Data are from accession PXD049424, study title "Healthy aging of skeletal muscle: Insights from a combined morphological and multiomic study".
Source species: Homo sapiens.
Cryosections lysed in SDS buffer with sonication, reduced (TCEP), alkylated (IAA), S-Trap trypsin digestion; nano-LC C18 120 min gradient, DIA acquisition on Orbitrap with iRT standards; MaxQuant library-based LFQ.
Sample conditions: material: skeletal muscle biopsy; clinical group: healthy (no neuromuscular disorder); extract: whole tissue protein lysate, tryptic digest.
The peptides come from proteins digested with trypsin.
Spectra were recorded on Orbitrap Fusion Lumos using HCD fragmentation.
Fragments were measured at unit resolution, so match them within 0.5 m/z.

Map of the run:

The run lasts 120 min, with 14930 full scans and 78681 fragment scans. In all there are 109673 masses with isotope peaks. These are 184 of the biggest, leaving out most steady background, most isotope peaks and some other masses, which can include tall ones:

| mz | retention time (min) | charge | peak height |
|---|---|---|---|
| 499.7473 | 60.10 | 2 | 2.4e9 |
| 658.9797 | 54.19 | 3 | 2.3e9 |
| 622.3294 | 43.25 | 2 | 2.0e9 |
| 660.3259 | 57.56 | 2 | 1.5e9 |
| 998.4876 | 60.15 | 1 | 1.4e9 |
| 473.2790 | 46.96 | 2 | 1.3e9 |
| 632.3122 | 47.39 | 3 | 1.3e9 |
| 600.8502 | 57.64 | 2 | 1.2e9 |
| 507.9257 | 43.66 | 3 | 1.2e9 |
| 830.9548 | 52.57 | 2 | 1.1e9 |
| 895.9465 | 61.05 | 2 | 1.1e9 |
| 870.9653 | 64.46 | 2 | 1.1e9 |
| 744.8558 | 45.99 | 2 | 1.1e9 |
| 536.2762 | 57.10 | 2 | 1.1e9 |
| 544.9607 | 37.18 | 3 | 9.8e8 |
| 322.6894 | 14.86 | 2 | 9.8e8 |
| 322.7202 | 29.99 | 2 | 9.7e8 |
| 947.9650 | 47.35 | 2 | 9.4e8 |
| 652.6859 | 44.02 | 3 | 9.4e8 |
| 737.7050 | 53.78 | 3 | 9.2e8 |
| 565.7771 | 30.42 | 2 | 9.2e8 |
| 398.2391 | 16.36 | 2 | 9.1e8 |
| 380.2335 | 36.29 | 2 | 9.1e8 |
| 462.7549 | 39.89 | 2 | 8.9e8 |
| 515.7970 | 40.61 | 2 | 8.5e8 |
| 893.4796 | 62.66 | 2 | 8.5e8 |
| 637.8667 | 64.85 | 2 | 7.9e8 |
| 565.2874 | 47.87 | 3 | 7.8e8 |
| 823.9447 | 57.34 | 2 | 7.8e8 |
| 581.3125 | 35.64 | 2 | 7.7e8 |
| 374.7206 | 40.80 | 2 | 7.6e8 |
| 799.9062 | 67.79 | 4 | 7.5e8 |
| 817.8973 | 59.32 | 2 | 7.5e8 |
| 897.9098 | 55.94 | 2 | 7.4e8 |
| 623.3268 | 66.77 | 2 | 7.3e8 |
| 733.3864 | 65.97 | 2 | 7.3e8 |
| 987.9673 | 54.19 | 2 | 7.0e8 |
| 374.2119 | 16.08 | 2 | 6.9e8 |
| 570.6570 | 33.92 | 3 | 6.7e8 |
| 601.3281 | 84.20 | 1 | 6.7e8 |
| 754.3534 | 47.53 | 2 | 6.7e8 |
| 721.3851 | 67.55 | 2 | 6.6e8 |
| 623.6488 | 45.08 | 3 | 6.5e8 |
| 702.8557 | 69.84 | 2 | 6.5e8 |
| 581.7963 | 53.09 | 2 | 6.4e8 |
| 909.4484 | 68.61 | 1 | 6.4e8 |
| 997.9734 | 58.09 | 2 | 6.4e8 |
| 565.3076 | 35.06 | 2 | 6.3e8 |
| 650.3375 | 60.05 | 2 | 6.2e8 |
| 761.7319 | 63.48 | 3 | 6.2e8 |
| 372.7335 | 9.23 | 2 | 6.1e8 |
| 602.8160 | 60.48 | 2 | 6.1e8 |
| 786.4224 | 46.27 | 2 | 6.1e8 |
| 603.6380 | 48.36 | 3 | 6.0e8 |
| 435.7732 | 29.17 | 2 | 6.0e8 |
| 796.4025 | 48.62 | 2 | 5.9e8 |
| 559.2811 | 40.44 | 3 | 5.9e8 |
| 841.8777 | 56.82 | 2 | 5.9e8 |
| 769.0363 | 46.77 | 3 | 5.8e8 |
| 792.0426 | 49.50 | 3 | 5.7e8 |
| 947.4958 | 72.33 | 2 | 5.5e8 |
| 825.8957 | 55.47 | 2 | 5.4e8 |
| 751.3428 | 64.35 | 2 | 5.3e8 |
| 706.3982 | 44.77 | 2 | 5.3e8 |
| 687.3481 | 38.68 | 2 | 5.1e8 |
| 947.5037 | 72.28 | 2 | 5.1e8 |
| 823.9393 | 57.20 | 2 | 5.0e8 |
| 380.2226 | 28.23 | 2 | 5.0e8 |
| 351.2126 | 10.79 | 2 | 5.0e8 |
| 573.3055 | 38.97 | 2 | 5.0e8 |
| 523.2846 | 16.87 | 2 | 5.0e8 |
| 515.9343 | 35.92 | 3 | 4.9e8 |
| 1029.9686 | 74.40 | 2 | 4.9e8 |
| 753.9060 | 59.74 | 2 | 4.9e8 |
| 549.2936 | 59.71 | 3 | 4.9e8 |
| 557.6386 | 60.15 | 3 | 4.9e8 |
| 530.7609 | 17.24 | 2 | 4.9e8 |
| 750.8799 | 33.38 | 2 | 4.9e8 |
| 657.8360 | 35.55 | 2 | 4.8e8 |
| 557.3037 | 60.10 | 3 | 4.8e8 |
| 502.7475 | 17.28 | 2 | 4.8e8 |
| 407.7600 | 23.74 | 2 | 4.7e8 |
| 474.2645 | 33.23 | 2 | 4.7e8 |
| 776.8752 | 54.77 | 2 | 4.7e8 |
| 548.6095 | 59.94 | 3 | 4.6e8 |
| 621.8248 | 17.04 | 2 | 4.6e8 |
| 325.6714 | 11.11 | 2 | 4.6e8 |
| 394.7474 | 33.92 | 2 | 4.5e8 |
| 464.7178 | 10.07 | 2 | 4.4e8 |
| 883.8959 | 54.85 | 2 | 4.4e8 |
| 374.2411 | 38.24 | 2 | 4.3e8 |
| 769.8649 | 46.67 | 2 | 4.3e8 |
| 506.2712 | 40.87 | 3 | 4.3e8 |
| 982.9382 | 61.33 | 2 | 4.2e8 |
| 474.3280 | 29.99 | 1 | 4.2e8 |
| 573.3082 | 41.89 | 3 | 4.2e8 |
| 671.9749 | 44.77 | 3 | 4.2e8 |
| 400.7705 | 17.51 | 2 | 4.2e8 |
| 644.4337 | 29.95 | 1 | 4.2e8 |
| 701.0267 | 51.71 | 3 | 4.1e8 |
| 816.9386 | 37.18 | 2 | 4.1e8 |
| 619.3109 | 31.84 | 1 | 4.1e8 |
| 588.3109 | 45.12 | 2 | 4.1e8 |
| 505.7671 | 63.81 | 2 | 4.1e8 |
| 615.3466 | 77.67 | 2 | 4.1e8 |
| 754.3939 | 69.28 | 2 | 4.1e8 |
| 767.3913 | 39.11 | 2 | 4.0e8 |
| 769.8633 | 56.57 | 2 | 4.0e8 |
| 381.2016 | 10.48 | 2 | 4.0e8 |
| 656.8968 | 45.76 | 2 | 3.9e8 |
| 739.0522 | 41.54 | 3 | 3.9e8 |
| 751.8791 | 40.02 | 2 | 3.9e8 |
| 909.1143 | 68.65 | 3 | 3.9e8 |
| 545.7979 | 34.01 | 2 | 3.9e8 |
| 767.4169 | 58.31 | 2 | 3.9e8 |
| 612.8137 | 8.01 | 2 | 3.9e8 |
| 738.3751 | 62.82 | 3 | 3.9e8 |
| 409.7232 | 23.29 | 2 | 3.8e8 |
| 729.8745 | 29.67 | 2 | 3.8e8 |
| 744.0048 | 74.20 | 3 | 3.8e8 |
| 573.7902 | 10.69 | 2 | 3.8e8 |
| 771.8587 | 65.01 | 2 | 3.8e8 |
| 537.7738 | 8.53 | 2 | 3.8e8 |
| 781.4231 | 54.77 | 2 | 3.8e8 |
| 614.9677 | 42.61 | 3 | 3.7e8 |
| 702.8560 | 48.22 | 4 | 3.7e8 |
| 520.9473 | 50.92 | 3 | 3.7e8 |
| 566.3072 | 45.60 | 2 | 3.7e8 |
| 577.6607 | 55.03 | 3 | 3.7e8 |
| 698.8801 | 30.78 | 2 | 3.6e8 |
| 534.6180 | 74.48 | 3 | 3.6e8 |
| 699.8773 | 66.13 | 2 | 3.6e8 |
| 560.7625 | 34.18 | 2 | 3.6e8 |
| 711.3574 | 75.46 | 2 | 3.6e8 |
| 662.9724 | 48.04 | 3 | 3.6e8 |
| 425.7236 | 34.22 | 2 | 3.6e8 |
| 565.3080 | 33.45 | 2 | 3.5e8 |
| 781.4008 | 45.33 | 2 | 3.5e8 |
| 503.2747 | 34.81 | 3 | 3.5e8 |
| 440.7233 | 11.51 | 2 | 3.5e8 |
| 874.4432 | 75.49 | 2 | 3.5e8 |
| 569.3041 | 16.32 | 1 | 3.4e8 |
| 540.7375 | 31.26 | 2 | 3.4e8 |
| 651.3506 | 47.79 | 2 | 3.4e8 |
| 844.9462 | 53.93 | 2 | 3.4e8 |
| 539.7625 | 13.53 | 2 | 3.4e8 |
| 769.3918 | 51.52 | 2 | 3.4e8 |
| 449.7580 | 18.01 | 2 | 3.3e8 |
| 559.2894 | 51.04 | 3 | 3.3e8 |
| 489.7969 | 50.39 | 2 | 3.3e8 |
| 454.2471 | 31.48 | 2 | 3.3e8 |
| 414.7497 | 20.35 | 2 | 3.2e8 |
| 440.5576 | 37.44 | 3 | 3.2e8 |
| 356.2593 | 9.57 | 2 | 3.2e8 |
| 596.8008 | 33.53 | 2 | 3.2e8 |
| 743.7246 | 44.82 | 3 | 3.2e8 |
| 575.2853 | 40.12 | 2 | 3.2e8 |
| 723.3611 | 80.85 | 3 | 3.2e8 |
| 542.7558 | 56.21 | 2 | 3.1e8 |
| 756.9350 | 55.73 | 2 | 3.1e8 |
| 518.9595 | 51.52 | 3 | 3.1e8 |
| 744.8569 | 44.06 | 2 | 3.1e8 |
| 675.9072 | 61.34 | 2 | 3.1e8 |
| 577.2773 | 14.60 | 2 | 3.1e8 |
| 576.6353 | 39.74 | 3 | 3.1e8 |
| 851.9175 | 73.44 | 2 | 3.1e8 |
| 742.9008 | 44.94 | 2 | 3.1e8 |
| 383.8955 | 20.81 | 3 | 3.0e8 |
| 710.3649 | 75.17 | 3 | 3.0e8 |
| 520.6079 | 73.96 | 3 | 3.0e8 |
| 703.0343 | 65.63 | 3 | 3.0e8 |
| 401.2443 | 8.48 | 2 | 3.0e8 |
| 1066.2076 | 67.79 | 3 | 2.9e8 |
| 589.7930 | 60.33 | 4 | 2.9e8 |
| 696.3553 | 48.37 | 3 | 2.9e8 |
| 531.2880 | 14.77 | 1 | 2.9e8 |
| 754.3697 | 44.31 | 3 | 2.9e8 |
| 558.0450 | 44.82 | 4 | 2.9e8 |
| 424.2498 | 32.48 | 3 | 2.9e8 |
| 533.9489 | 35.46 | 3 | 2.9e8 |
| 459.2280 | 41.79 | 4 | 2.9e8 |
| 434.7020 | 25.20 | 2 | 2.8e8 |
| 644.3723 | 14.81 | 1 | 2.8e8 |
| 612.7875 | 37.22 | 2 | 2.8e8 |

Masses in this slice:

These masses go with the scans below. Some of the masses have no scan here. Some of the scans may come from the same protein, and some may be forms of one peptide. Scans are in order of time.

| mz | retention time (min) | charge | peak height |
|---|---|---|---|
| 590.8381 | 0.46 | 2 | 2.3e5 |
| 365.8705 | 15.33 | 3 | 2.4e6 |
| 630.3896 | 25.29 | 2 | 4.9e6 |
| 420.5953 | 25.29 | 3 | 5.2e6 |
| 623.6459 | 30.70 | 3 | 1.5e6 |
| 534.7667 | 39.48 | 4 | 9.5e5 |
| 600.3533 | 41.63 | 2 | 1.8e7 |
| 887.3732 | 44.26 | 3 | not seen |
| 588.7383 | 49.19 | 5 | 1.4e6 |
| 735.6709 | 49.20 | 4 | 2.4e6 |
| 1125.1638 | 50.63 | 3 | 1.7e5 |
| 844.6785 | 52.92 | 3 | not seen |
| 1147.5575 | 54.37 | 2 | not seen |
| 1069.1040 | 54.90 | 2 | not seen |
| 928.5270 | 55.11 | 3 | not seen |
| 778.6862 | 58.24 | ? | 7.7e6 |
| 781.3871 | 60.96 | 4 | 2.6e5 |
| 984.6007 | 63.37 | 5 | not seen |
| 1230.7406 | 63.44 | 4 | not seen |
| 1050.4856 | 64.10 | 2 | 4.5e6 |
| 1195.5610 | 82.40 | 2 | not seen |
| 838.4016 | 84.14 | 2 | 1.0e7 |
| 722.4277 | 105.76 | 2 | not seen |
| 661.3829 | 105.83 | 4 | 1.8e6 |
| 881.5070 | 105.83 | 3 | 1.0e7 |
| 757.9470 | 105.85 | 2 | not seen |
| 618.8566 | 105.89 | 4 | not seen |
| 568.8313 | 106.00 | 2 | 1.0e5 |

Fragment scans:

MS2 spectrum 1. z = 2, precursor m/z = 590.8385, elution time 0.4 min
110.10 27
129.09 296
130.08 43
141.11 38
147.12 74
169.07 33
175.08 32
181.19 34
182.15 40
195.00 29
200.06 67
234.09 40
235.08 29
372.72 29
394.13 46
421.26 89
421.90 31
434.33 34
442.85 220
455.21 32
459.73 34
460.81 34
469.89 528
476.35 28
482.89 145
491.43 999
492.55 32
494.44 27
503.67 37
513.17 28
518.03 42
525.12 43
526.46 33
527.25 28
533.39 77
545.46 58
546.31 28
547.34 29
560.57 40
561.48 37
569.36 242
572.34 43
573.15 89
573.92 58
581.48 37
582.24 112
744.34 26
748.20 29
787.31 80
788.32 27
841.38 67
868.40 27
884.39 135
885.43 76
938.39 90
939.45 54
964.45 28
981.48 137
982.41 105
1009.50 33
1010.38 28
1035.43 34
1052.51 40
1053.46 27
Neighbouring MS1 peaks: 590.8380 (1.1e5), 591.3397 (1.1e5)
Explained peaks: nothing assigned
Candidates: unassigned

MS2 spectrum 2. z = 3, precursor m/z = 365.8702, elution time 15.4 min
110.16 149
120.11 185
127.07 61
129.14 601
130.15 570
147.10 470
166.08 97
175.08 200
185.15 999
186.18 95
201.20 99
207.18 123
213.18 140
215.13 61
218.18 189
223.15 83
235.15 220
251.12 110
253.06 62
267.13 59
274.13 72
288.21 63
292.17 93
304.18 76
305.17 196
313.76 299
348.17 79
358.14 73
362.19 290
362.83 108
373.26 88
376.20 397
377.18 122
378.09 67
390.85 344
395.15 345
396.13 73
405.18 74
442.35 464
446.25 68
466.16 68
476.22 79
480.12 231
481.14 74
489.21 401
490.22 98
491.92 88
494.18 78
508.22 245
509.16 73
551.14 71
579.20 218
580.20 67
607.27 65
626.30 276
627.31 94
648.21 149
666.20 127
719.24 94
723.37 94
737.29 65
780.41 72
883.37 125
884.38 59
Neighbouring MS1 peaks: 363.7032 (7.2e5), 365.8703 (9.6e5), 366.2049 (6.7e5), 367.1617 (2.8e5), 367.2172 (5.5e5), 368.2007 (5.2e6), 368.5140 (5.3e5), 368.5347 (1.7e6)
Explained peaks: 129.14 (y1-H2O), 147.10 (y1), 185.15 (a2), 213.18 (b2), 218.18 (y2), 304.18 (b6++), 305.17 (y3), 313.76 (y6++), 358.14 (y4-H2O), 362.19 (y7++), 373.26 (b4), 376.20 (y4), 377.18 (y4 13C), 390.85 (y8++), 442.35 (y9++), 489.21 (y5), 490.22 (y5 13C), 491.92 (y10++), 607.27 (b6), 626.30 (y6), 627.31 (y6 13C), 723.37 (y7), 780.41 (y8), 883.37 (y9), 884.38 (y9 13C)
Candidates:
* LVCGPHIASAK - 99%

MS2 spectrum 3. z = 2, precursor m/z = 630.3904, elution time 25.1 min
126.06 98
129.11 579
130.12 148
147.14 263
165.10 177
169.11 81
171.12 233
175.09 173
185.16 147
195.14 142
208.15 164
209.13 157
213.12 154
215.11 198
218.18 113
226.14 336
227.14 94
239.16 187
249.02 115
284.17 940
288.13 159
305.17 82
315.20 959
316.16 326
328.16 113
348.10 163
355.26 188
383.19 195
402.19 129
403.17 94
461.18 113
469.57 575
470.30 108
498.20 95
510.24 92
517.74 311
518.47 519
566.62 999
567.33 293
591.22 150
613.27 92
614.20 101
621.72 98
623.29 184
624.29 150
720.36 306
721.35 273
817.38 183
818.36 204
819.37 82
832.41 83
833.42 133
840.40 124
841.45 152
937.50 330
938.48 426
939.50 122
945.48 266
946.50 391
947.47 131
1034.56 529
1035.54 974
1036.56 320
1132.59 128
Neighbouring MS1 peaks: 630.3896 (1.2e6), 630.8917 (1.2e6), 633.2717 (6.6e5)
Explained peaks: 129.11 (y1-H2O), 147.14 (y1), 208.15 (b2-H2O), 218.18 (y2), 226.14 (b2), 305.17 (b3-H2O), 315.20 (y3), 402.19 (b4-H2O), 469.57 (y9++), 517.74 (y10++), 566.62 (y11++), 832.41 (b8), 840.40 (y8), 937.50 (y9), 945.48 (b9), 1034.56 (y10)
Candidates:
* KPPPPTTLIPAK - 99%

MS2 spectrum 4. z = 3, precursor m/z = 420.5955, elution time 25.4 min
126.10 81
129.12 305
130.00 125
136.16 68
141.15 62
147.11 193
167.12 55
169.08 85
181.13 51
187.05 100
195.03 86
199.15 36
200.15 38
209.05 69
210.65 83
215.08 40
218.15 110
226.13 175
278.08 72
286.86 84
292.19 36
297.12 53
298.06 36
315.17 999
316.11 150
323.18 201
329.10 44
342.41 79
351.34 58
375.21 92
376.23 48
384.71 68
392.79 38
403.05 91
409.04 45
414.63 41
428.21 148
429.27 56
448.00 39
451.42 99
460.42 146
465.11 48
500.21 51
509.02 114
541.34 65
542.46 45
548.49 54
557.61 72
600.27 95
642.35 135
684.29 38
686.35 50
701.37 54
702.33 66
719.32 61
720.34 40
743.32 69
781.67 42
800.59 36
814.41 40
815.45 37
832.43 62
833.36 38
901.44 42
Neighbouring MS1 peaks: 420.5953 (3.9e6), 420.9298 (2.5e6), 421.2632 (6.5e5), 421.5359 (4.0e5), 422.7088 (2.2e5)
Same neutral mass as scan 3, in a different charge state and at about the same time. Shared peaks include scan 3's b2, b8, y1, y2 and y3.
Explained peaks: 129.12 (y1-H2O), 147.11 (y1), 200.15 (y2-H2O), 210.65 (b4++), 218.15 (y2), 226.13 (b2), 297.12 (y3-H2O), 315.17 (y3), 323.18 (b3), 428.21 (y4), 429.27 (y4 13C), 460.42 (y9-H2O++), 500.21 (b5-NH3), 509.02 (y10-H2O++), 541.34 (y5), 642.35 (y6), 701.37 (b7-H2O), 702.33 (b7-NH3), 719.32 (b7), 814.41 (b8-H2O), 832.43 (b8), 833.36 (b8 13C)
Candidates:
* KPPPPTTLIPAK - 99%

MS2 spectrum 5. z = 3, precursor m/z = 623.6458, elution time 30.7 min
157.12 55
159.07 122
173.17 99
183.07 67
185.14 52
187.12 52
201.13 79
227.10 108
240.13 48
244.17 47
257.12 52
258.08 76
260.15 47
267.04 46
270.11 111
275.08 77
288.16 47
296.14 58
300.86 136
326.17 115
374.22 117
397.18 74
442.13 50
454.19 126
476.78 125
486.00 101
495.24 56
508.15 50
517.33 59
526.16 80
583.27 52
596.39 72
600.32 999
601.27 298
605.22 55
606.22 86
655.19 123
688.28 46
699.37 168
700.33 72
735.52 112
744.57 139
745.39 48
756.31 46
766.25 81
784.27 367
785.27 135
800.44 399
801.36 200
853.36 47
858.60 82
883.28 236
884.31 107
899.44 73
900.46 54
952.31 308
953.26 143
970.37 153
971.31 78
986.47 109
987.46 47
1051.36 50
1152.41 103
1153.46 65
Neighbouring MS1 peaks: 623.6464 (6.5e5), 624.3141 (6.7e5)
Explained peaks: 159.07 (b2), 257.12 (y2-H2O), 258.08 (y2-NH3), 275.08 (y2), 296.14 (b3), 300.86 (y5++), 374.22 (y3), 397.18 (b4), 442.13 (b8++), 476.78 (b9-H2O++), 486.00 (b9++), 508.15 (b5-H2O), 526.16 (b5), 583.27 (y5-NH3), 600.32 (y5), 601.27 (y5 13C), 655.19 (b6), 699.37 (y6), 700.33 (y6 13C), 756.31 (a7), 766.25 (b7-H2O), 784.27 (b7), 785.27 (b7 13C), 800.44 (y7), 801.36 (y7 13C), 883.28 (b8), 884.31 (b8 13C), 952.31 (b9-H2O), 953.26 (b9-H2O 13C), 970.37 (b9), 971.31 (b9 13C), 986.47 (y9), 987.46 (y9 13C)
Candidates:
* ASHTEEEVSVTVPEVQK - 99%

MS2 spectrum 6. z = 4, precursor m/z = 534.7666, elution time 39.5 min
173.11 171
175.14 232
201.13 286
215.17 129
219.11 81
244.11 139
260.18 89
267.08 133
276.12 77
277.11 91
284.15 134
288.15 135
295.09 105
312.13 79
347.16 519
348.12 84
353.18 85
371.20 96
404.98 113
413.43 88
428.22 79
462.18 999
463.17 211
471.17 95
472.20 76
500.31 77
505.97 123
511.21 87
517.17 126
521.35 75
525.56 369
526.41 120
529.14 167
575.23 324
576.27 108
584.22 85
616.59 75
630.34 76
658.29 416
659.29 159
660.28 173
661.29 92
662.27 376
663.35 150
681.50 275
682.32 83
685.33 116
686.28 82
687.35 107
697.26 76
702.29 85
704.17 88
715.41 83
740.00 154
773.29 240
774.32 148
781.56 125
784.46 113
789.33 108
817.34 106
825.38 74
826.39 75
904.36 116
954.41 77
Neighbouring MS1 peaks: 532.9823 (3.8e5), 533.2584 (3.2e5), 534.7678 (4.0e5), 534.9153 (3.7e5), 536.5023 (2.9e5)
Explained peaks: 175.14 (y1), 260.18 (a3), 288.15 (b3 or y5++), 347.16 (y3), 462.18 (y4), 463.17 (y4 13C), 521.35 (b14+++), 575.23 (y5), 576.27 (y5 13C), 630.34 (a6), 658.29 (b6), 659.29 (b6 13C), 662.27 (y6), 663.35 (y6 13C), 681.50 (b12++), 740.00 (y13++), 781.56 (b14++), 825.38 (b8-NH3), 904.36 (y8)
Candidates:
* GTEKLEPSDKFEISIDGDR - 99%

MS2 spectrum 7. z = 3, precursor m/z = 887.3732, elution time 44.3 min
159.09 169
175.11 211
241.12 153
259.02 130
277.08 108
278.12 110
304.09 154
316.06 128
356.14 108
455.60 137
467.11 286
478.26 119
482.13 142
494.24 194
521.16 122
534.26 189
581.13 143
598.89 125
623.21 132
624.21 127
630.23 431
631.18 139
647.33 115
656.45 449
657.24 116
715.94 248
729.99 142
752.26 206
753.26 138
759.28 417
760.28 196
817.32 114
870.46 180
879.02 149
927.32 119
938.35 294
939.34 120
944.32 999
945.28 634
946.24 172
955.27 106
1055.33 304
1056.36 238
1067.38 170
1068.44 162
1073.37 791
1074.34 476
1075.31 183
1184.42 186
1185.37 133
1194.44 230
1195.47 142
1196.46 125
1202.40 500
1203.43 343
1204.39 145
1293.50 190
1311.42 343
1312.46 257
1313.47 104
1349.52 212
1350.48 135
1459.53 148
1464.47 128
Explained peaks: 159.09 (W immonium), 175.11 (y1), 241.12 (b2-NH3), 304.09 (y2), 467.11 (y3), 494.24 (b4), 534.26 (b8++), 598.89 (b9++), 623.21 (b5), 630.23 (y4), 631.18 (y4 13C), 647.33 (b10-H2O++), 656.45 (b10++), 729.99 (b11++), 752.26 (b6), 759.28 (y5), 760.28 (y5 13C), 927.32 (y7-NH3), 938.35 (b7), 939.34 (b7 13C), 944.32 (y7), 945.28 (y7 13C), 955.27 (y14++), 1055.33 (y8-H2O), 1067.38 (b8), 1073.37 (y8), 1074.34 (y8 13C), 1184.42 (y9-H2O), 1202.40 (y9), 1203.43 (y9 13C), 1293.50 (b10-H2O), 1311.42 (b10), 1312.46 (b10 13C), 1349.52 (y10), 1350.48 (y10 13C), 1464.47 (y11)
Candidates:
* KEVHEEWEEDFEEGQEYYER - 99%

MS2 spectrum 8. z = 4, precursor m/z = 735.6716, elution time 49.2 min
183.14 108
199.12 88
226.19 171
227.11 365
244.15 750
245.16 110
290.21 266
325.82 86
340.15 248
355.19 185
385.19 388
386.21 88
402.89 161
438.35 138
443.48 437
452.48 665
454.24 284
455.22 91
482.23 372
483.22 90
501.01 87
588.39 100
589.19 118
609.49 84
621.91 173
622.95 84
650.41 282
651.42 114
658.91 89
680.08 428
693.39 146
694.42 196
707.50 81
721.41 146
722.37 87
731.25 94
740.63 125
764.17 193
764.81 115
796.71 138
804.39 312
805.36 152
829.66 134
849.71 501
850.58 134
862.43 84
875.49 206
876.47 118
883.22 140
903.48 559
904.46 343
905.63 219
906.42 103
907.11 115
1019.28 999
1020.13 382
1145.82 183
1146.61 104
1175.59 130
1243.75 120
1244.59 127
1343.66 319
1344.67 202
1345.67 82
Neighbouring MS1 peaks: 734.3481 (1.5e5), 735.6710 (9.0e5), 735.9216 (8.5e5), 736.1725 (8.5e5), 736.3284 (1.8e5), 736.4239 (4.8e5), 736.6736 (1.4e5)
Explained peaks: 227.11 (y2-NH3), 244.15 (y2), 290.21 (b5++), 325.82 (y6++), 340.15 (y3-NH3), 385.19 (b3), 386.21 (b3 13C), 402.89 (b7++), 452.48 (b8++), 454.24 (y4), 455.22 (y4 13C), 482.23 (b4), 483.22 (b4 13C), 501.01 (b9++), 588.39 (y11++), 589.19 (b16+++), 621.91 (b11++), 650.41 (y6), 651.42 (y6 13C), 680.08 (y19+++), 721.41 (y7), 722.37 (y7 13C), 731.25 (prec-H2O++++), 740.63 (b20+++), 796.71 (b22+++), 804.39 (b7), 805.36 (b7 13C), 829.66 (b23+++), 849.71 (y16++), 875.49 (a8), 883.22 (b16++), 903.48 (b8), 904.46 (b8 13C), 1019.28 (y19++), 1145.82 (b21++), 1175.59 (y11), 1243.75 (b23++), 1343.66 (y13), 1344.67 (y13 13C)
Candidates:
* RVEPPPKVPELPEKPAPEEVAPVPIPK - 99%

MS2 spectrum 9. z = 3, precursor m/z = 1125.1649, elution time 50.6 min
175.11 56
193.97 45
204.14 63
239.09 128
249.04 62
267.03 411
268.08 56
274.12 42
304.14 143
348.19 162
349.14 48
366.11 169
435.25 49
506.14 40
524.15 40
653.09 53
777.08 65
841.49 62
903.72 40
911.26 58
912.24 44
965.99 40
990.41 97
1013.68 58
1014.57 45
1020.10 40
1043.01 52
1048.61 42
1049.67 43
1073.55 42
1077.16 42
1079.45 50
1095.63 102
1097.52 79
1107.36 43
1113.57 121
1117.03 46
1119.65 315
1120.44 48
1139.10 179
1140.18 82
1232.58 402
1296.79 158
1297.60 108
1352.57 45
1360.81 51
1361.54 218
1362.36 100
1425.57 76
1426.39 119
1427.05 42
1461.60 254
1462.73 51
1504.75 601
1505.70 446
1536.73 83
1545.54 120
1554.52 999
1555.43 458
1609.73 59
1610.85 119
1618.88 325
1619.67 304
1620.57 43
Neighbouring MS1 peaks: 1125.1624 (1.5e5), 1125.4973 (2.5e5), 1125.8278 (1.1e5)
Explained peaks: 175.11 (y1), 239.09 (a2), 249.04 (b2-H2O), 267.03 (b2), 304.14 (y2), 348.19 (b3-H2O), 366.11 (b3), 435.25 (b4-H2O), 506.14 (b5-H2O), 524.15 (b5), 653.09 (b6), 777.08 (y13++), 841.49 (y14++), 1095.63 (y18++), 1139.10 (y19++), 1296.79 (y21++), 1361.54 (y22++), 1425.57 (y23++), 1461.60 (y24++), 1504.75 (y25++), 1554.52 (y26++), 1609.73 (y27-H2O++), 1618.88 (y27++)
Candidates:
* HEVSAEEEWSYSEEEEGVSISVYREEER - 99%

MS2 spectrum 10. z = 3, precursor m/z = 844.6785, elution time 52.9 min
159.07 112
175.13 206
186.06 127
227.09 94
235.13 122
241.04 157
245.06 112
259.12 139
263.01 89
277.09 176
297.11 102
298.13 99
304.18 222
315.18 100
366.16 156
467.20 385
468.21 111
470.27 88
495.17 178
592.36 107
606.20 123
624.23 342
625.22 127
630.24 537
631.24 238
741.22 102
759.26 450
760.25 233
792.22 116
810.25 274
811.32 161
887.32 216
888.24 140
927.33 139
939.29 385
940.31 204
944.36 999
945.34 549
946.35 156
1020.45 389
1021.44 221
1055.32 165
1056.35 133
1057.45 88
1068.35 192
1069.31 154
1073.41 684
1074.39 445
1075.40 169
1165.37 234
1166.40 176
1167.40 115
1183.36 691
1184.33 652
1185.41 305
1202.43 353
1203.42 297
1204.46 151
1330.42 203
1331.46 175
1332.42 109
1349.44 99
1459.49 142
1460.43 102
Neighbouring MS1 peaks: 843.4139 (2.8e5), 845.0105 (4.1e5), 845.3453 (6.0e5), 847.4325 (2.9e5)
Against scan 7, the neutral mass is about 128.08 Da lighter. The peaks in common include that scan's y2, y3, y4, y5, y7, y8, y9 and y10. Shifted by that mass: that scan's b4 to 366.16 (b3 here), b5 to 495.17 (b4 here), b6 to 624.23 (b5 here), b7 to 810.25 (b6 here), b8 to 939.29 (b7 here).
Explained peaks: 159.07 (W immonium), 175.13 (y1), 304.18 (y2), 366.16 (b3), 467.20 (y3), 468.21 (y3 13C), 470.27 (b7++), 495.17 (b4), 592.36 (b9++), 606.20 (b5-H2O), 624.23 (b5), 625.22 (b5 13C), 630.24 (y4), 631.24 (y4 13C), 741.22 (y5-H2O), 759.26 (y5), 760.25 (y5 13C), 792.22 (b6-H2O), 810.25 (b6), 811.32 (b6 13C), 887.32 (y6), 888.24 (y6 13C), 927.33 (y7-NH3), 939.29 (b7), 940.31 (b7 13C), 944.36 (y7), 945.34 (y7 13C), 1055.32 (y8-H2O), 1068.35 (b8), 1069.31 (b8 13C), 1073.41 (y8), 1074.39 (y8 13C), 1165.37 (b9-H2O), 1166.40 (b9-H2O 13C), 1183.36 (b9), 1184.33 (b9 13C), 1202.43 (y9), 1203.42 (y9 13C), 1330.42 (b10), 1331.46 (b10 13C), 1349.44 (y10), 1459.49 (b11), 1460.43 (b11 13C)
Candidates:
* EVHEEWEEDFEEGQEYYER - 99%

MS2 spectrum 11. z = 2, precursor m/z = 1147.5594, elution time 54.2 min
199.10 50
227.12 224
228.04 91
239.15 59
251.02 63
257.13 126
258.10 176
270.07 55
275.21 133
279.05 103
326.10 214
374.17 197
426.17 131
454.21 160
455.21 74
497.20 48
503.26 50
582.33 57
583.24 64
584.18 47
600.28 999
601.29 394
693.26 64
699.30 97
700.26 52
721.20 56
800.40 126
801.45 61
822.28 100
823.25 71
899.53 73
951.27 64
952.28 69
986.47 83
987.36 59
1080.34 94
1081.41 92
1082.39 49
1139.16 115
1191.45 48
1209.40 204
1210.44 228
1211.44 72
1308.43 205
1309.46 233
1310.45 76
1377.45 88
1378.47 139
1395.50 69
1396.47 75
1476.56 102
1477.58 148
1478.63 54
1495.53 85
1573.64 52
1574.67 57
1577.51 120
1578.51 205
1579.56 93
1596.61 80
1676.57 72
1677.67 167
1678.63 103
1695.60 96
Against scan 5, the neutral mass is about 425.19 Da heavier. Shared peaks include that scan's y2, y3, y5, y6, y7 and y9. Shifted by that mass: scan 5's b2 to 584.18 (b5 here), b3 to 721.20 (b6 here), b4 to 822.28 (b7 here), b5 to 951.27 (b8 here), b6 to 1080.34 (b9 here).
Explained peaks: 251.02 (a2), 257.13 (y2-H2O), 258.10 (y2-NH3), 275.21 (y2), 279.05 (b2), 374.17 (y3), 426.17 (b3), 497.20 (b4), 503.26 (y4), 582.33 (y5-H2O), 583.24 (y5-NH3), 584.18 (b5), 600.28 (y5), 601.29 (y5 13C), 693.26 (a6), 699.30 (y6), 700.26 (y6 13C), 721.20 (b6), 800.40 (y7), 801.45 (y7 13C), 822.28 (b7), 951.27 (b8), 986.47 (y9), 987.36 (y9 13C), 1080.34 (b9), 1191.45 (b10-H2O), 1209.40 (b10), 1308.43 (b11), 1377.45 (b12-H2O), 1395.50 (b12), 1396.47 (b12 13C), 1476.56 (b13-H2O), 1573.64 (y14), 1574.67 (y14 13C), 1676.57 (b15-H2O)
Candidates:
* MFFASHTEEEVSVTVPEVQK - 99%

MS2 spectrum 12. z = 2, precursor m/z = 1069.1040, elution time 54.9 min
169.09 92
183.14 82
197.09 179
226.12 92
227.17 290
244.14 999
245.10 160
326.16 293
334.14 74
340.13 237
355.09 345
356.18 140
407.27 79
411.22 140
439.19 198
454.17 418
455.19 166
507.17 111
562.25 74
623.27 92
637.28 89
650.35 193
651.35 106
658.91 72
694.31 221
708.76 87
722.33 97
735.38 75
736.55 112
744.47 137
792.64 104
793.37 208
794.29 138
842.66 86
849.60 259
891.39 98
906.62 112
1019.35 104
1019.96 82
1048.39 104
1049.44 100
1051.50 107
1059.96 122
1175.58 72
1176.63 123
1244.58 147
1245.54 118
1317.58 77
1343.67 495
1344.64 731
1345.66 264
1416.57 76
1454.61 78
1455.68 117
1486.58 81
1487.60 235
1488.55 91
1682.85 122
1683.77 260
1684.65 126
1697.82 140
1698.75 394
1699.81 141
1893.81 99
Explained peaks: 169.09 (a2), 197.09 (b2), 226.12 (y2-H2O), 227.17 (y2-NH3), 244.14 (y2), 326.16 (b3), 340.13 (y3-NH3), 411.22 (a4), 439.19 (b4), 454.17 (y4), 455.19 (y4 13C), 637.28 (a6), 650.35 (y6), 651.35 (y6 13C), 658.91 (b12++), 736.55 (y14++), 793.37 (b7), 794.29 (b7 13C), 849.60 (y16++), 1019.35 (y19++), 1175.58 (y11), 1343.67 (y13), 1486.58 (b14), 1682.85 (b16), 1697.82 (y16)
Candidates:
* VPELPEKPAPEEVAPVPIPK isolated at M+1 - 99%

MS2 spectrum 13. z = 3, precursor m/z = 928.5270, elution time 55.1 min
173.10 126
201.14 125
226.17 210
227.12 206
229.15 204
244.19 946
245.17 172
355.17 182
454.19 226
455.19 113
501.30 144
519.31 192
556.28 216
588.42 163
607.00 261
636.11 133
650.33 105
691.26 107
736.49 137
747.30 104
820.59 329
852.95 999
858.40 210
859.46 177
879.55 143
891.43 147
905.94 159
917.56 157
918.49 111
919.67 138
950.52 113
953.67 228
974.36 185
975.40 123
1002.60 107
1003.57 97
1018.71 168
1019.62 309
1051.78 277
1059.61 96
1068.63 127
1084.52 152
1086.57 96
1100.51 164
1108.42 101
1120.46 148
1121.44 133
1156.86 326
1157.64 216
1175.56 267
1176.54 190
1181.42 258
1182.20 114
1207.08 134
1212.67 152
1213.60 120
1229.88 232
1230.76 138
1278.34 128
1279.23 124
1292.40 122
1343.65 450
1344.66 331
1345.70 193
Compared with scan 8, the neutral mass is about 156.10 Da lighter. Recurring here: scan 8's y2, y4, y6, y11, y11++ and y13. Moved by the same mass: that scan's b3 to 229.15 (b2 here), b8 to 747.30 (b7 here).
Explained peaks: 201.14 (a2), 226.17 (y2-H2O), 229.15 (b2), 244.19 (y2), 454.19 (y4), 588.42 (y11++), 650.33 (y6), 736.49 (y14++), 747.30 (b7), 820.59 (y8), 905.94 (y17++), 1068.63 (y20++ or b10-H2O), 1086.57 (b10), 1156.86 (b22-H2O++), 1175.56 (y11), 1176.54 (y11 13C), 1181.42 (y22++), 1229.88 (y23++), 1278.34 (y24++), 1343.65 (y13), 1344.66 (y13 13C)
Candidates:
* VEPPPKVPELPEKPAPEEVAPVPIPK - 99%

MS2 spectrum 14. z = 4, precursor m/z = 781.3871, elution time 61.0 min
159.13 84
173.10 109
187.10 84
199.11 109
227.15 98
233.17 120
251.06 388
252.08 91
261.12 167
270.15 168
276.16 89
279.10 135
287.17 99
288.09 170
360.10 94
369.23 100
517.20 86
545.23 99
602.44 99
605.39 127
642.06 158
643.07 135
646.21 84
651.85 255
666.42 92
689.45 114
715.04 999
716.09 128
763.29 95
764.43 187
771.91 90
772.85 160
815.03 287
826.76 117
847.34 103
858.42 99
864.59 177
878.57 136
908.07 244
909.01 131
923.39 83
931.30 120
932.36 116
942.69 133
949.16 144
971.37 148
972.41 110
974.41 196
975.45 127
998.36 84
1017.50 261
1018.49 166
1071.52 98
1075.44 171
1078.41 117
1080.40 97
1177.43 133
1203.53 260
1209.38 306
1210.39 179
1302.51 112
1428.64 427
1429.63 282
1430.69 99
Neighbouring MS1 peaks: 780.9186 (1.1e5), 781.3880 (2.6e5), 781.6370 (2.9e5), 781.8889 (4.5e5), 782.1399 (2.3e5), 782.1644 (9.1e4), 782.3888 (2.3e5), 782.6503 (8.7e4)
Against scan 11, the neutral mass is about 828.42 Da heavier. Recurring here: that scan's b2, b9 and b10. Shifted by that mass: that scan's y5 to 1428.64 (y12 here).
Explained peaks: 251.06 (a2), 261.12 (b2-H2O), 276.16 (y2), 279.10 (b2), 605.39 (y5), 666.42 (y11++), 715.04 (y12++), 764.43 (y13++), 815.03 (y14++), 847.34 (y7), 864.59 (y15++), 908.07 (y16++), 923.39 (a8), 1080.40 (b9), 1203.53 (b21++), 1209.38 (b10), 1210.39 (b10 13C), 1428.64 (y12), 1429.63 (y12 13C)
Candidates:
* MFFASHTEEEVSVTVPEVQKEIVTEEK - 99%

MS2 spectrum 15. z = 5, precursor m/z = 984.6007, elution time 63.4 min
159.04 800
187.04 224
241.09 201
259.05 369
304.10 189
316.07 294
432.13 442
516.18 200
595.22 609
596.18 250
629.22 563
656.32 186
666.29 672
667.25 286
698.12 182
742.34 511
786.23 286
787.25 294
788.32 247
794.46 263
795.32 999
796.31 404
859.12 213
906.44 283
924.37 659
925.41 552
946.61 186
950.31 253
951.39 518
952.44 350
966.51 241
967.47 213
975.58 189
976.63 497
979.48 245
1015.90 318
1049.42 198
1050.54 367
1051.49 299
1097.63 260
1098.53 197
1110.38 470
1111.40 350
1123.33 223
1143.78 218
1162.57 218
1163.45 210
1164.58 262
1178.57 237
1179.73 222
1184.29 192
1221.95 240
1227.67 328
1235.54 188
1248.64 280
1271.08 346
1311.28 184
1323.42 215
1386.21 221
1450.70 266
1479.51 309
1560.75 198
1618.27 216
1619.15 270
Explained peaks: 159.04 (W immonium), 241.09 (b2-NH3), 304.10 (y2), 432.13 (y3), 595.22 (y4), 596.18 (y4 13C), 656.32 (b10++), 666.29 (y5), 667.25 (y5 13C), 794.46 (b12++), 795.32 (y6), 796.31 (y6 13C), 859.12 (b13++), 906.44 (y7-H2O), 924.37 (y7), 951.39 (b15++), 1015.90 (b16++), 1049.42 (b8-H2O or y24+++), 1097.63 (b17++), 1110.38 (y8), 1111.40 (y8 13C), 1184.29 (b28+++), 1386.21 (b21++), 1450.70 (b22++), 1479.51 (b23++ or y11-H2O), 1560.75 (b24++), 1618.27 (b25++)
Candidates:
* KEVHEEWEEDFEEGQEYYEREEGYDEGEEEWEEAYQER isolated at M+1 - 99%

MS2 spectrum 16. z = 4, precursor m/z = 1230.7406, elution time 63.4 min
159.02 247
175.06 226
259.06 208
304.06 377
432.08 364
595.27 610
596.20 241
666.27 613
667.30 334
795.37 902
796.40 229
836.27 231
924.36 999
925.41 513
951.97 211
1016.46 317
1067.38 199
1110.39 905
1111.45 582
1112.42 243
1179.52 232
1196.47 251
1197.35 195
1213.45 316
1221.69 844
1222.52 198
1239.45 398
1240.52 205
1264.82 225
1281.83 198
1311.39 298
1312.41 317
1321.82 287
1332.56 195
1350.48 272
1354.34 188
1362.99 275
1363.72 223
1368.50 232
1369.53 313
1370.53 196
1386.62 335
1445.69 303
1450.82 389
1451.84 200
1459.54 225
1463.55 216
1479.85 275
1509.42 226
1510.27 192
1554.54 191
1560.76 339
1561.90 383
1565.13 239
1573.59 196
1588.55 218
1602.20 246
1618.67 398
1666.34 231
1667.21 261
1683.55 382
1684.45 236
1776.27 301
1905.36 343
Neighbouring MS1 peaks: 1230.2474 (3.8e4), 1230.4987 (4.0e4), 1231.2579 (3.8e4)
Explained peaks: 159.02 (W immonium), 175.06 (y1), 304.06 (y2), 432.08 (y3), 595.27 (y4), 596.20 (y4 13C), 666.27 (y5), 667.30 (y5 13C), 795.37 (y6), 796.40 (y6 13C), 924.36 (y7), 925.41 (y7 13C), 951.97 (b15++), 1016.46 (b16++), 1067.38 (b8), 1110.39 (y8), 1111.45 (y8 13C), 1179.52 (b18++ or b9-NH3), 1196.47 (b9), 1197.35 (b9 13C), 1239.45 (y9), 1240.52 (y9 13C), 1281.83 (y20++), 1311.39 (b10), 1321.82 (b20++ or y31-H2O+++), 1332.56 (b31+++), 1350.48 (y10-H2O), 1362.99 (y21++), 1368.50 (y10), 1386.62 (b21++), 1450.82 (b22++), 1479.85 (b23++), 1509.42 (y23++), 1554.54 (y12), 1560.76 (b24++), 1573.59 (y24++), 1602.20 (y25++), 1618.67 (b25++), 1666.34 (y26++), 1683.55 (y13), 1684.45 (y13 13C), 1776.27 (b28++), 1905.36 (b30++)
Candidates:
* KEVHEEWEEDFEEGQ[Deamidated]EYYEREEGYDEGEEEWEEAYQER isolated at M+1 - 90%

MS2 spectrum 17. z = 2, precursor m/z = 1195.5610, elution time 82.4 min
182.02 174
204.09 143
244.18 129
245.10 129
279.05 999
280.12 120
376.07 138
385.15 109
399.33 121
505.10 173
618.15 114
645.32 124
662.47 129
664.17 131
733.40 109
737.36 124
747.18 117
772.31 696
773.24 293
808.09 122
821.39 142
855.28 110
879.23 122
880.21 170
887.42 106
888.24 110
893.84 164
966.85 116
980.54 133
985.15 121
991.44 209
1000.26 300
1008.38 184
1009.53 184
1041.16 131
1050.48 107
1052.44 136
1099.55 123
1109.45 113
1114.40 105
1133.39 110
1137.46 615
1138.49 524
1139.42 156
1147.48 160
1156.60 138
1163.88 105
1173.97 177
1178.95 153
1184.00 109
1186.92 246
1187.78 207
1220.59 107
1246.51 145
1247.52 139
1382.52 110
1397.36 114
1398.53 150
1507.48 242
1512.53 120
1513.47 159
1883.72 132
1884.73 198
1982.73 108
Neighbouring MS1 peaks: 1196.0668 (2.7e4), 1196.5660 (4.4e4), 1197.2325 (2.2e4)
Explained peaks: 182.02 (y1), 279.05 (y2), 385.15 (b3-H2O), 618.15 (y5-H2O or b10++), 645.32 (b5), 879.23 (b7), 980.54 (a8), 991.44 (b8-NH3), 1008.38 (b8), 1109.45 (a9), 1137.46 (b9), 1138.49 (b9 13C), 1156.60 (y9), 1382.52 (y11), 1397.36 (b11), 1512.53 (b12), 1883.72 (b15), 1982.73 (b16)
Candidates:
* RVFIESFEEPYDELEVEPY - 99%

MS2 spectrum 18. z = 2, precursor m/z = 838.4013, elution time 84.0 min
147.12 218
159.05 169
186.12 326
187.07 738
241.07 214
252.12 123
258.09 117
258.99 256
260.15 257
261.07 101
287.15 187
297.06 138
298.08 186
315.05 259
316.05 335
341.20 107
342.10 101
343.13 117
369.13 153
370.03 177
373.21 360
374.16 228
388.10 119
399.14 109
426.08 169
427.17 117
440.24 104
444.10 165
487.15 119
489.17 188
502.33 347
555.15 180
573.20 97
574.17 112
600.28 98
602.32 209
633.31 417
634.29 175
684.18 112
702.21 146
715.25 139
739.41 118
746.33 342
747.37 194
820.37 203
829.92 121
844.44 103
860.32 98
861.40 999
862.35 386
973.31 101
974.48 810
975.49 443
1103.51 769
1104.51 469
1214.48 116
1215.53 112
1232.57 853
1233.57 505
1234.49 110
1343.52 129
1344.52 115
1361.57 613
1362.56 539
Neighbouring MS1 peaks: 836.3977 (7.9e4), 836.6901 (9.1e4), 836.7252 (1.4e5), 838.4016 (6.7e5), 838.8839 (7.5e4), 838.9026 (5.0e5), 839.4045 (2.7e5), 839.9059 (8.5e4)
Explained peaks: 147.12 (y1), 186.12 (b3), 260.15 (y2), 287.15 (a4), 297.06 (b4-H2O), 298.08 (b4-NH3), 315.05 (b4), 373.21 (y3), 426.08 (b5-H2O), 444.10 (b5), 502.33 (y4), 555.15 (b6-H2O), 573.20 (b6), 633.31 (y5), 634.29 (y5 13C), 684.18 (b7-H2O), 702.21 (b7), 746.33 (y6), 747.37 (y6 13C), 861.40 (y7), 862.35 (y7 13C), 974.48 (y8), 975.49 (y8 13C), 1103.51 (y9), 1104.51 (y9 13C), 1232.57 (y10), 1233.57 (y10 13C), 1361.57 (y11), 1362.56 (y11 13C)
Candidates:
* GAGEEEEIDIMELLK - 90%

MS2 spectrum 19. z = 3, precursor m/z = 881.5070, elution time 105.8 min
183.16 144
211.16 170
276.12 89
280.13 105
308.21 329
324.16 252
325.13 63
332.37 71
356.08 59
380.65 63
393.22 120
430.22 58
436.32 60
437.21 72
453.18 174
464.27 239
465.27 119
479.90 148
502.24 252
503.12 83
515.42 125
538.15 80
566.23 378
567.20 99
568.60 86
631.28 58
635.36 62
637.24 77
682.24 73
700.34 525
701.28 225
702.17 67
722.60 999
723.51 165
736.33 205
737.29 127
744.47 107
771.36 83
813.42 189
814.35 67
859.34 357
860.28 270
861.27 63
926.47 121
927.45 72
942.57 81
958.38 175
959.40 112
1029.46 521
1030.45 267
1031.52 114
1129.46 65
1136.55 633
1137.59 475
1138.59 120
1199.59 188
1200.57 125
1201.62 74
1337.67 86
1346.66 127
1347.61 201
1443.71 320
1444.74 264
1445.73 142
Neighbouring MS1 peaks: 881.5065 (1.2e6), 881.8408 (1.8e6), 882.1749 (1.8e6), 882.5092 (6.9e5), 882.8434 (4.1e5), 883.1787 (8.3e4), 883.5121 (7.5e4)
Explained peaks: 183.16 (b4++), 276.12 (y2), 502.24 (y4), 503.12 (y4 13C), 515.42 (b10++), 682.24 (y6-H2O), 700.34 (y6), 701.28 (y6 13C), 722.60 (y13++), 736.33 (b7), 737.29 (b7 13C), 813.42 (y7), 814.35 (y7 13C), 859.34 (b17++), 926.47 (y8), 927.45 (y8 13C), 1029.46 (b10), 1030.45 (b10 13C), 1136.55 (y10), 1137.59 (y10 13C), 1199.59 (b12), 1200.57 (b12 13C), 1346.66 (y12), 1443.71 (y13), 1444.74 (y13 13C)
Candidates:
* AVPPEEIPPVVAPPIPLLLPTPEEK - 90%

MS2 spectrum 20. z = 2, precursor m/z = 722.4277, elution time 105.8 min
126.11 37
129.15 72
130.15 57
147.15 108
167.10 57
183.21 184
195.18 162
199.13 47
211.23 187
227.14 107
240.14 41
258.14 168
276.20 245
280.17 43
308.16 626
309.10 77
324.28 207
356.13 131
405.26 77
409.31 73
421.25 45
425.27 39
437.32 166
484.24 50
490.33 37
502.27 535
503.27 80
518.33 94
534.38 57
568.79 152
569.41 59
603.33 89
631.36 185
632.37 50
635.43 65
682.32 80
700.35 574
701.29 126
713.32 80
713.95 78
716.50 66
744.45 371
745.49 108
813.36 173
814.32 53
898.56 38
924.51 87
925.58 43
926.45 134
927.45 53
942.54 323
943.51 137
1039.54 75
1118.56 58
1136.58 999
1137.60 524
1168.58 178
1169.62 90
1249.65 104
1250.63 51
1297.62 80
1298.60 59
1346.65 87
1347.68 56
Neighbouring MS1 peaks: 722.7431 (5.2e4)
Compared with scan 19, this peptide measures about 1198.66 Da lighter. Shared peaks include that scan's y2, y4, y6, y7, y8, y10 and y12.
Explained peaks: 129.15 (y1-H2O), 147.15 (y1), 167.10 (a2), 195.18 (b2), 258.14 (y2-H2O), 276.20 (y2), 280.17 (a3), 308.16 (b3), 484.24 (y4-H2O), 490.33 (a5), 502.27 (y4), 503.27 (y4 13C), 518.33 (b5), 568.79 (y10++), 603.33 (y5), 631.36 (b6), 632.37 (b6 13C), 682.32 (y6-H2O), 700.35 (y6), 701.29 (y6 13C), 713.32 (prec-H2O++), 716.50 (a7), 744.45 (b7), 745.49 (b7 13C), 813.36 (y7), 814.32 (y7 13C), 924.51 (b9-H2O), 925.58 (b9-H2O 13C), 926.45 (y8), 927.45 (y8 13C), 942.54 (b9), 943.51 (b9 13C), 1118.56 (y10-H2O), 1136.58 (y10), 1137.60 (y10 13C), 1168.58 (b11), 1169.62 (b11 13C), 1249.65 (y11), 1250.63 (y11 13C), 1297.62 (b12), 1298.60 (b12 13C), 1346.65 (y12), 1347.68 (y12 13C)
Candidates:
* PPIPLLLPTPEEK - 99%

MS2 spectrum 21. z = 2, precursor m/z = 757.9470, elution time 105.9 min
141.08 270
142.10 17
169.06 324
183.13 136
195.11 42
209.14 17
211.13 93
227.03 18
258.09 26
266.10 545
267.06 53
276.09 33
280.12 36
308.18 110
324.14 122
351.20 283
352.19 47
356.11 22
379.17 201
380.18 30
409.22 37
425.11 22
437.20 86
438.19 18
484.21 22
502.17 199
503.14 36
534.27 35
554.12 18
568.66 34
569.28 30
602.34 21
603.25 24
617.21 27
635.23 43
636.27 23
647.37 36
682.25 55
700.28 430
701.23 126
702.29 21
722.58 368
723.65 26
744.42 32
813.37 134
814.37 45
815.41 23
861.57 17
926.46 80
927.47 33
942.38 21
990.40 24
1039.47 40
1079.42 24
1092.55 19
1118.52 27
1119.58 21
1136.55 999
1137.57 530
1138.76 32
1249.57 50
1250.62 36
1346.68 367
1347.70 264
Against scan 20, the neutral mass is about 71.04 Da heavier. Shared peaks include scan 20's y4, y5, y6, y7, y8, y10, y11 and y12. Shifted by that mass: scan 20's b2 to 266.10 (b3 here), b3 to 379.17 (b4 here).
Explained peaks: 141.08 (a2), 169.06 (b2), 258.09 (y2-H2O), 266.10 (b3), 276.09 (y2), 351.20 (a4), 379.17 (b4), 380.18 (b4 13C), 484.21 (y4-H2O), 502.17 (y4), 503.14 (y4 13C), 603.25 (y5), 682.25 (y6-H2O), 700.28 (y6), 701.23 (y6 13C), 722.58 (y13++), 813.37 (y7), 814.37 (y7 13C), 926.46 (y8), 927.47 (y8 13C), 1039.47 (y9), 1092.55 (b11-H2O), 1118.52 (y10-H2O), 1136.55 (y10), 1137.57 (y10 13C), 1249.57 (y11), 1250.62 (y11 13C), 1346.68 (y12), 1347.70 (y12 13C)
Candidates:
* APPIPLLLPTPEEK - 99%

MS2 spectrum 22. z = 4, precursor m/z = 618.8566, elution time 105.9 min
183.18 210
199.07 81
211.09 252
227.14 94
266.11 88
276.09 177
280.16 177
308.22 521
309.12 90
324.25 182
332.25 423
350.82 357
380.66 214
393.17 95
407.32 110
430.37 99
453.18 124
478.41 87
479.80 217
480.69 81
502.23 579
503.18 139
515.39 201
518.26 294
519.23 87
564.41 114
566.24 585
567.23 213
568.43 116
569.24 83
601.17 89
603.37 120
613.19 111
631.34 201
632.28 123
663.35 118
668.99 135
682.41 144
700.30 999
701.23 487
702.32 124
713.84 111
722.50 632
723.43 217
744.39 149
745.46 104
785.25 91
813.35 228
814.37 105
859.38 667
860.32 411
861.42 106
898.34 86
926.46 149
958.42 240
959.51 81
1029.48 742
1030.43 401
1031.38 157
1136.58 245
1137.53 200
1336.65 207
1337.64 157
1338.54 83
Relative to scan 19, this peptide measures about 170.10 Da lighter. Recurring here: that scan's y2, y4, y6, y7, y8, y10 and y13++. Moved by the same mass: scan 19's b7 to 566.24 (b5 here), b10 to 859.38 (b8 here), b12 to 1029.48 (b10 here).
Explained peaks: 276.09 (y2), 332.25 (b6++), 350.82 (y6++), 407.32 (y7++), 453.18 (b4), 502.23 (y4), 503.18 (y4 13C), 566.24 (b5), 567.23 (b5 13C), 603.37 (y5 or b12-H2O++), 663.35 (b6), 668.99 (b13++), 700.30 (y6), 701.23 (y6 13C), 722.50 (y13++), 813.35 (y7), 814.37 (y7 13C), 859.38 (b8), 860.32 (b8 13C), 926.46 (y8), 958.42 (b9), 959.51 (b9 13C), 1029.48 (b10), 1030.43 (b10 13C), 1136.58 (y10), 1137.53 (y10 13C), 1336.65 (b13), 1337.64 (b13 13C)
Candidates:
* PPEEIPPVVAPPIPLLLPTPEEK - 99%

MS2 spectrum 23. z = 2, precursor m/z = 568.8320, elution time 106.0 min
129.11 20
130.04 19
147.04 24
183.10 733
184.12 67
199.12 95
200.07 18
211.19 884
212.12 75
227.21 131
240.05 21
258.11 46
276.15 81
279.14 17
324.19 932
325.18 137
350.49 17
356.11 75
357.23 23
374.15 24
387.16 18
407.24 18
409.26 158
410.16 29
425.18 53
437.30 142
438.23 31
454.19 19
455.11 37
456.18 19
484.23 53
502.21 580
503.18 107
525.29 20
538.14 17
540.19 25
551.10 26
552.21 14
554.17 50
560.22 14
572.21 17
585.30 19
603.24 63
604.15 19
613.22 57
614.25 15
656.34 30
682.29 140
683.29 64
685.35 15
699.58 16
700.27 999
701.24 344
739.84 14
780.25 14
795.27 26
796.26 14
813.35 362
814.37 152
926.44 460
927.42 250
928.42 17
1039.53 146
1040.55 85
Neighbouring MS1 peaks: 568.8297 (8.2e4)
Against scan 20, this peptide measures about 307.19 Da lighter. Shared peaks include scan 20's y1, y2, y4, y5, y6, y7 and y8. Moved by the same mass: scan 20's b5 to 211.19 (b2 here), b6 to 324.19 (b3 here), b7 to 437.30 (b4 here), y12 to 1039.53 (y9 here).
Explained peaks: 147.04 (y1), 183.10 (a2), 211.19 (b2), 258.11 (y2-H2O), 276.15 (y2), 324.19 (b3), 409.26 (a4), 437.30 (b4), 438.23 (b4 13C), 484.23 (y4-H2O), 502.21 (y4), 503.18 (y4 13C), 603.24 (y5), 604.15 (y5 13C), 682.29 (y6-H2O), 700.27 (y6), 701.24 (y6 13C), 813.35 (y7), 814.37 (y7 13C), 926.44 (y8), 927.42 (y8 13C), 1039.53 (y9), 1040.55 (y9 13C)
Candidates:
* PLLLPTPEEK - 99%

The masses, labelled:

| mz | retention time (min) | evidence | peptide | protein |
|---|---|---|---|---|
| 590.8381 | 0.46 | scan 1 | unknown | - |
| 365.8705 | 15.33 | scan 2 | LVCGPHIASAK | TTN |
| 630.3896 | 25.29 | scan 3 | KPPPPTTLIPAK | TTN |
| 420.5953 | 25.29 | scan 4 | KPPPPTTLIPAK | TTN |
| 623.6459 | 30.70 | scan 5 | ASHTEEEVSVTVPEVQK | TTN |
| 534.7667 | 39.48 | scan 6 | GTEKLEPSDKFEISIDGDR | TTN |
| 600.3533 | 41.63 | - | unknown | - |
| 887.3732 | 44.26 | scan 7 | KEVHEEWEEDFEEGQEYYER | TTN |
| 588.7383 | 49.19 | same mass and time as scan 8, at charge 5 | RVEPPPKVPELPEKPAPEEVAPVPIPK | TTN |
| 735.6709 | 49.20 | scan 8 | RVEPPPKVPELPEKPAPEEVAPVPIPK | TTN |
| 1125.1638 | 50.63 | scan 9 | HEVSAEEEWSYSEEEEGVSISVYREEER | TTN |
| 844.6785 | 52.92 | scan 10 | EVHEEWEEDFEEGQEYYER | TTN |
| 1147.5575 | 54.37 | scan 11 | MFFASHTEEEVSVTVPEVQK | TTN |
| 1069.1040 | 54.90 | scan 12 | VPELPEKPAPEEVAPVPIPK isolated at M+1 | TTN |
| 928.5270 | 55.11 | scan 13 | VEPPPKVPELPEKPAPEEVAPVPIPK | TTN |
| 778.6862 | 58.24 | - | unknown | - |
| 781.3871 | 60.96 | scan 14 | MFFASHTEEEVSVTVPEVQKEIVTEEK | TTN |
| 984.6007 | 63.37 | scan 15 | KEVHEEWEEDFEEGQEYYEREEGYDEGEEEWEEAYQER isolated at M+1 | TTN |
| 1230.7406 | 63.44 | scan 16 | KEVHEEWEEDFEEGQ[Deamidated]EYYEREEGYDEGEEEWEEAYQER isolated at M+1 | TTN |
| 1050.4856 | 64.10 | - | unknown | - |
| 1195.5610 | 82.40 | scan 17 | RVFIESFEEPYDELEVEPY | TTN |
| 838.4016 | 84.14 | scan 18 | GAGEEEEIDIMELLK | TTN |
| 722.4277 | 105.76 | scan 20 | PPIPLLLPTPEEK | TTN |
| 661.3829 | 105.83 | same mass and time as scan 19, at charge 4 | AVPPEEIPPVVAPPIPLLLPTPEEK | TTN |
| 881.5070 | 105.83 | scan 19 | AVPPEEIPPVVAPPIPLLLPTPEEK | TTN |
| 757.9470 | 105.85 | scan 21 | APPIPLLLPTPEEK | TTN |
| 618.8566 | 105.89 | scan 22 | PPEEIPPVVAPPIPLLLPTPEEK | TTN |
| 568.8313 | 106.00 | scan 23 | PLLLPTPEEK | TTN |

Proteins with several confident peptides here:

- Scans 2, 3, 4, 5, 6, 7, 8, 9, 10, 11, 12, 13, 14, 15, 16, 17, 18, 19, 20, 21, 22 and 23: 20 peptides of Titin (TTN, Q8WZ42). These scans cover residues 9497-9511, 9620-9638, 9656-9666, 9878-9902, 9939-9950, 9994-10012, 10037-10074, 10174-10200, 10208-10234 and 10414-10441 of its 34350 residues.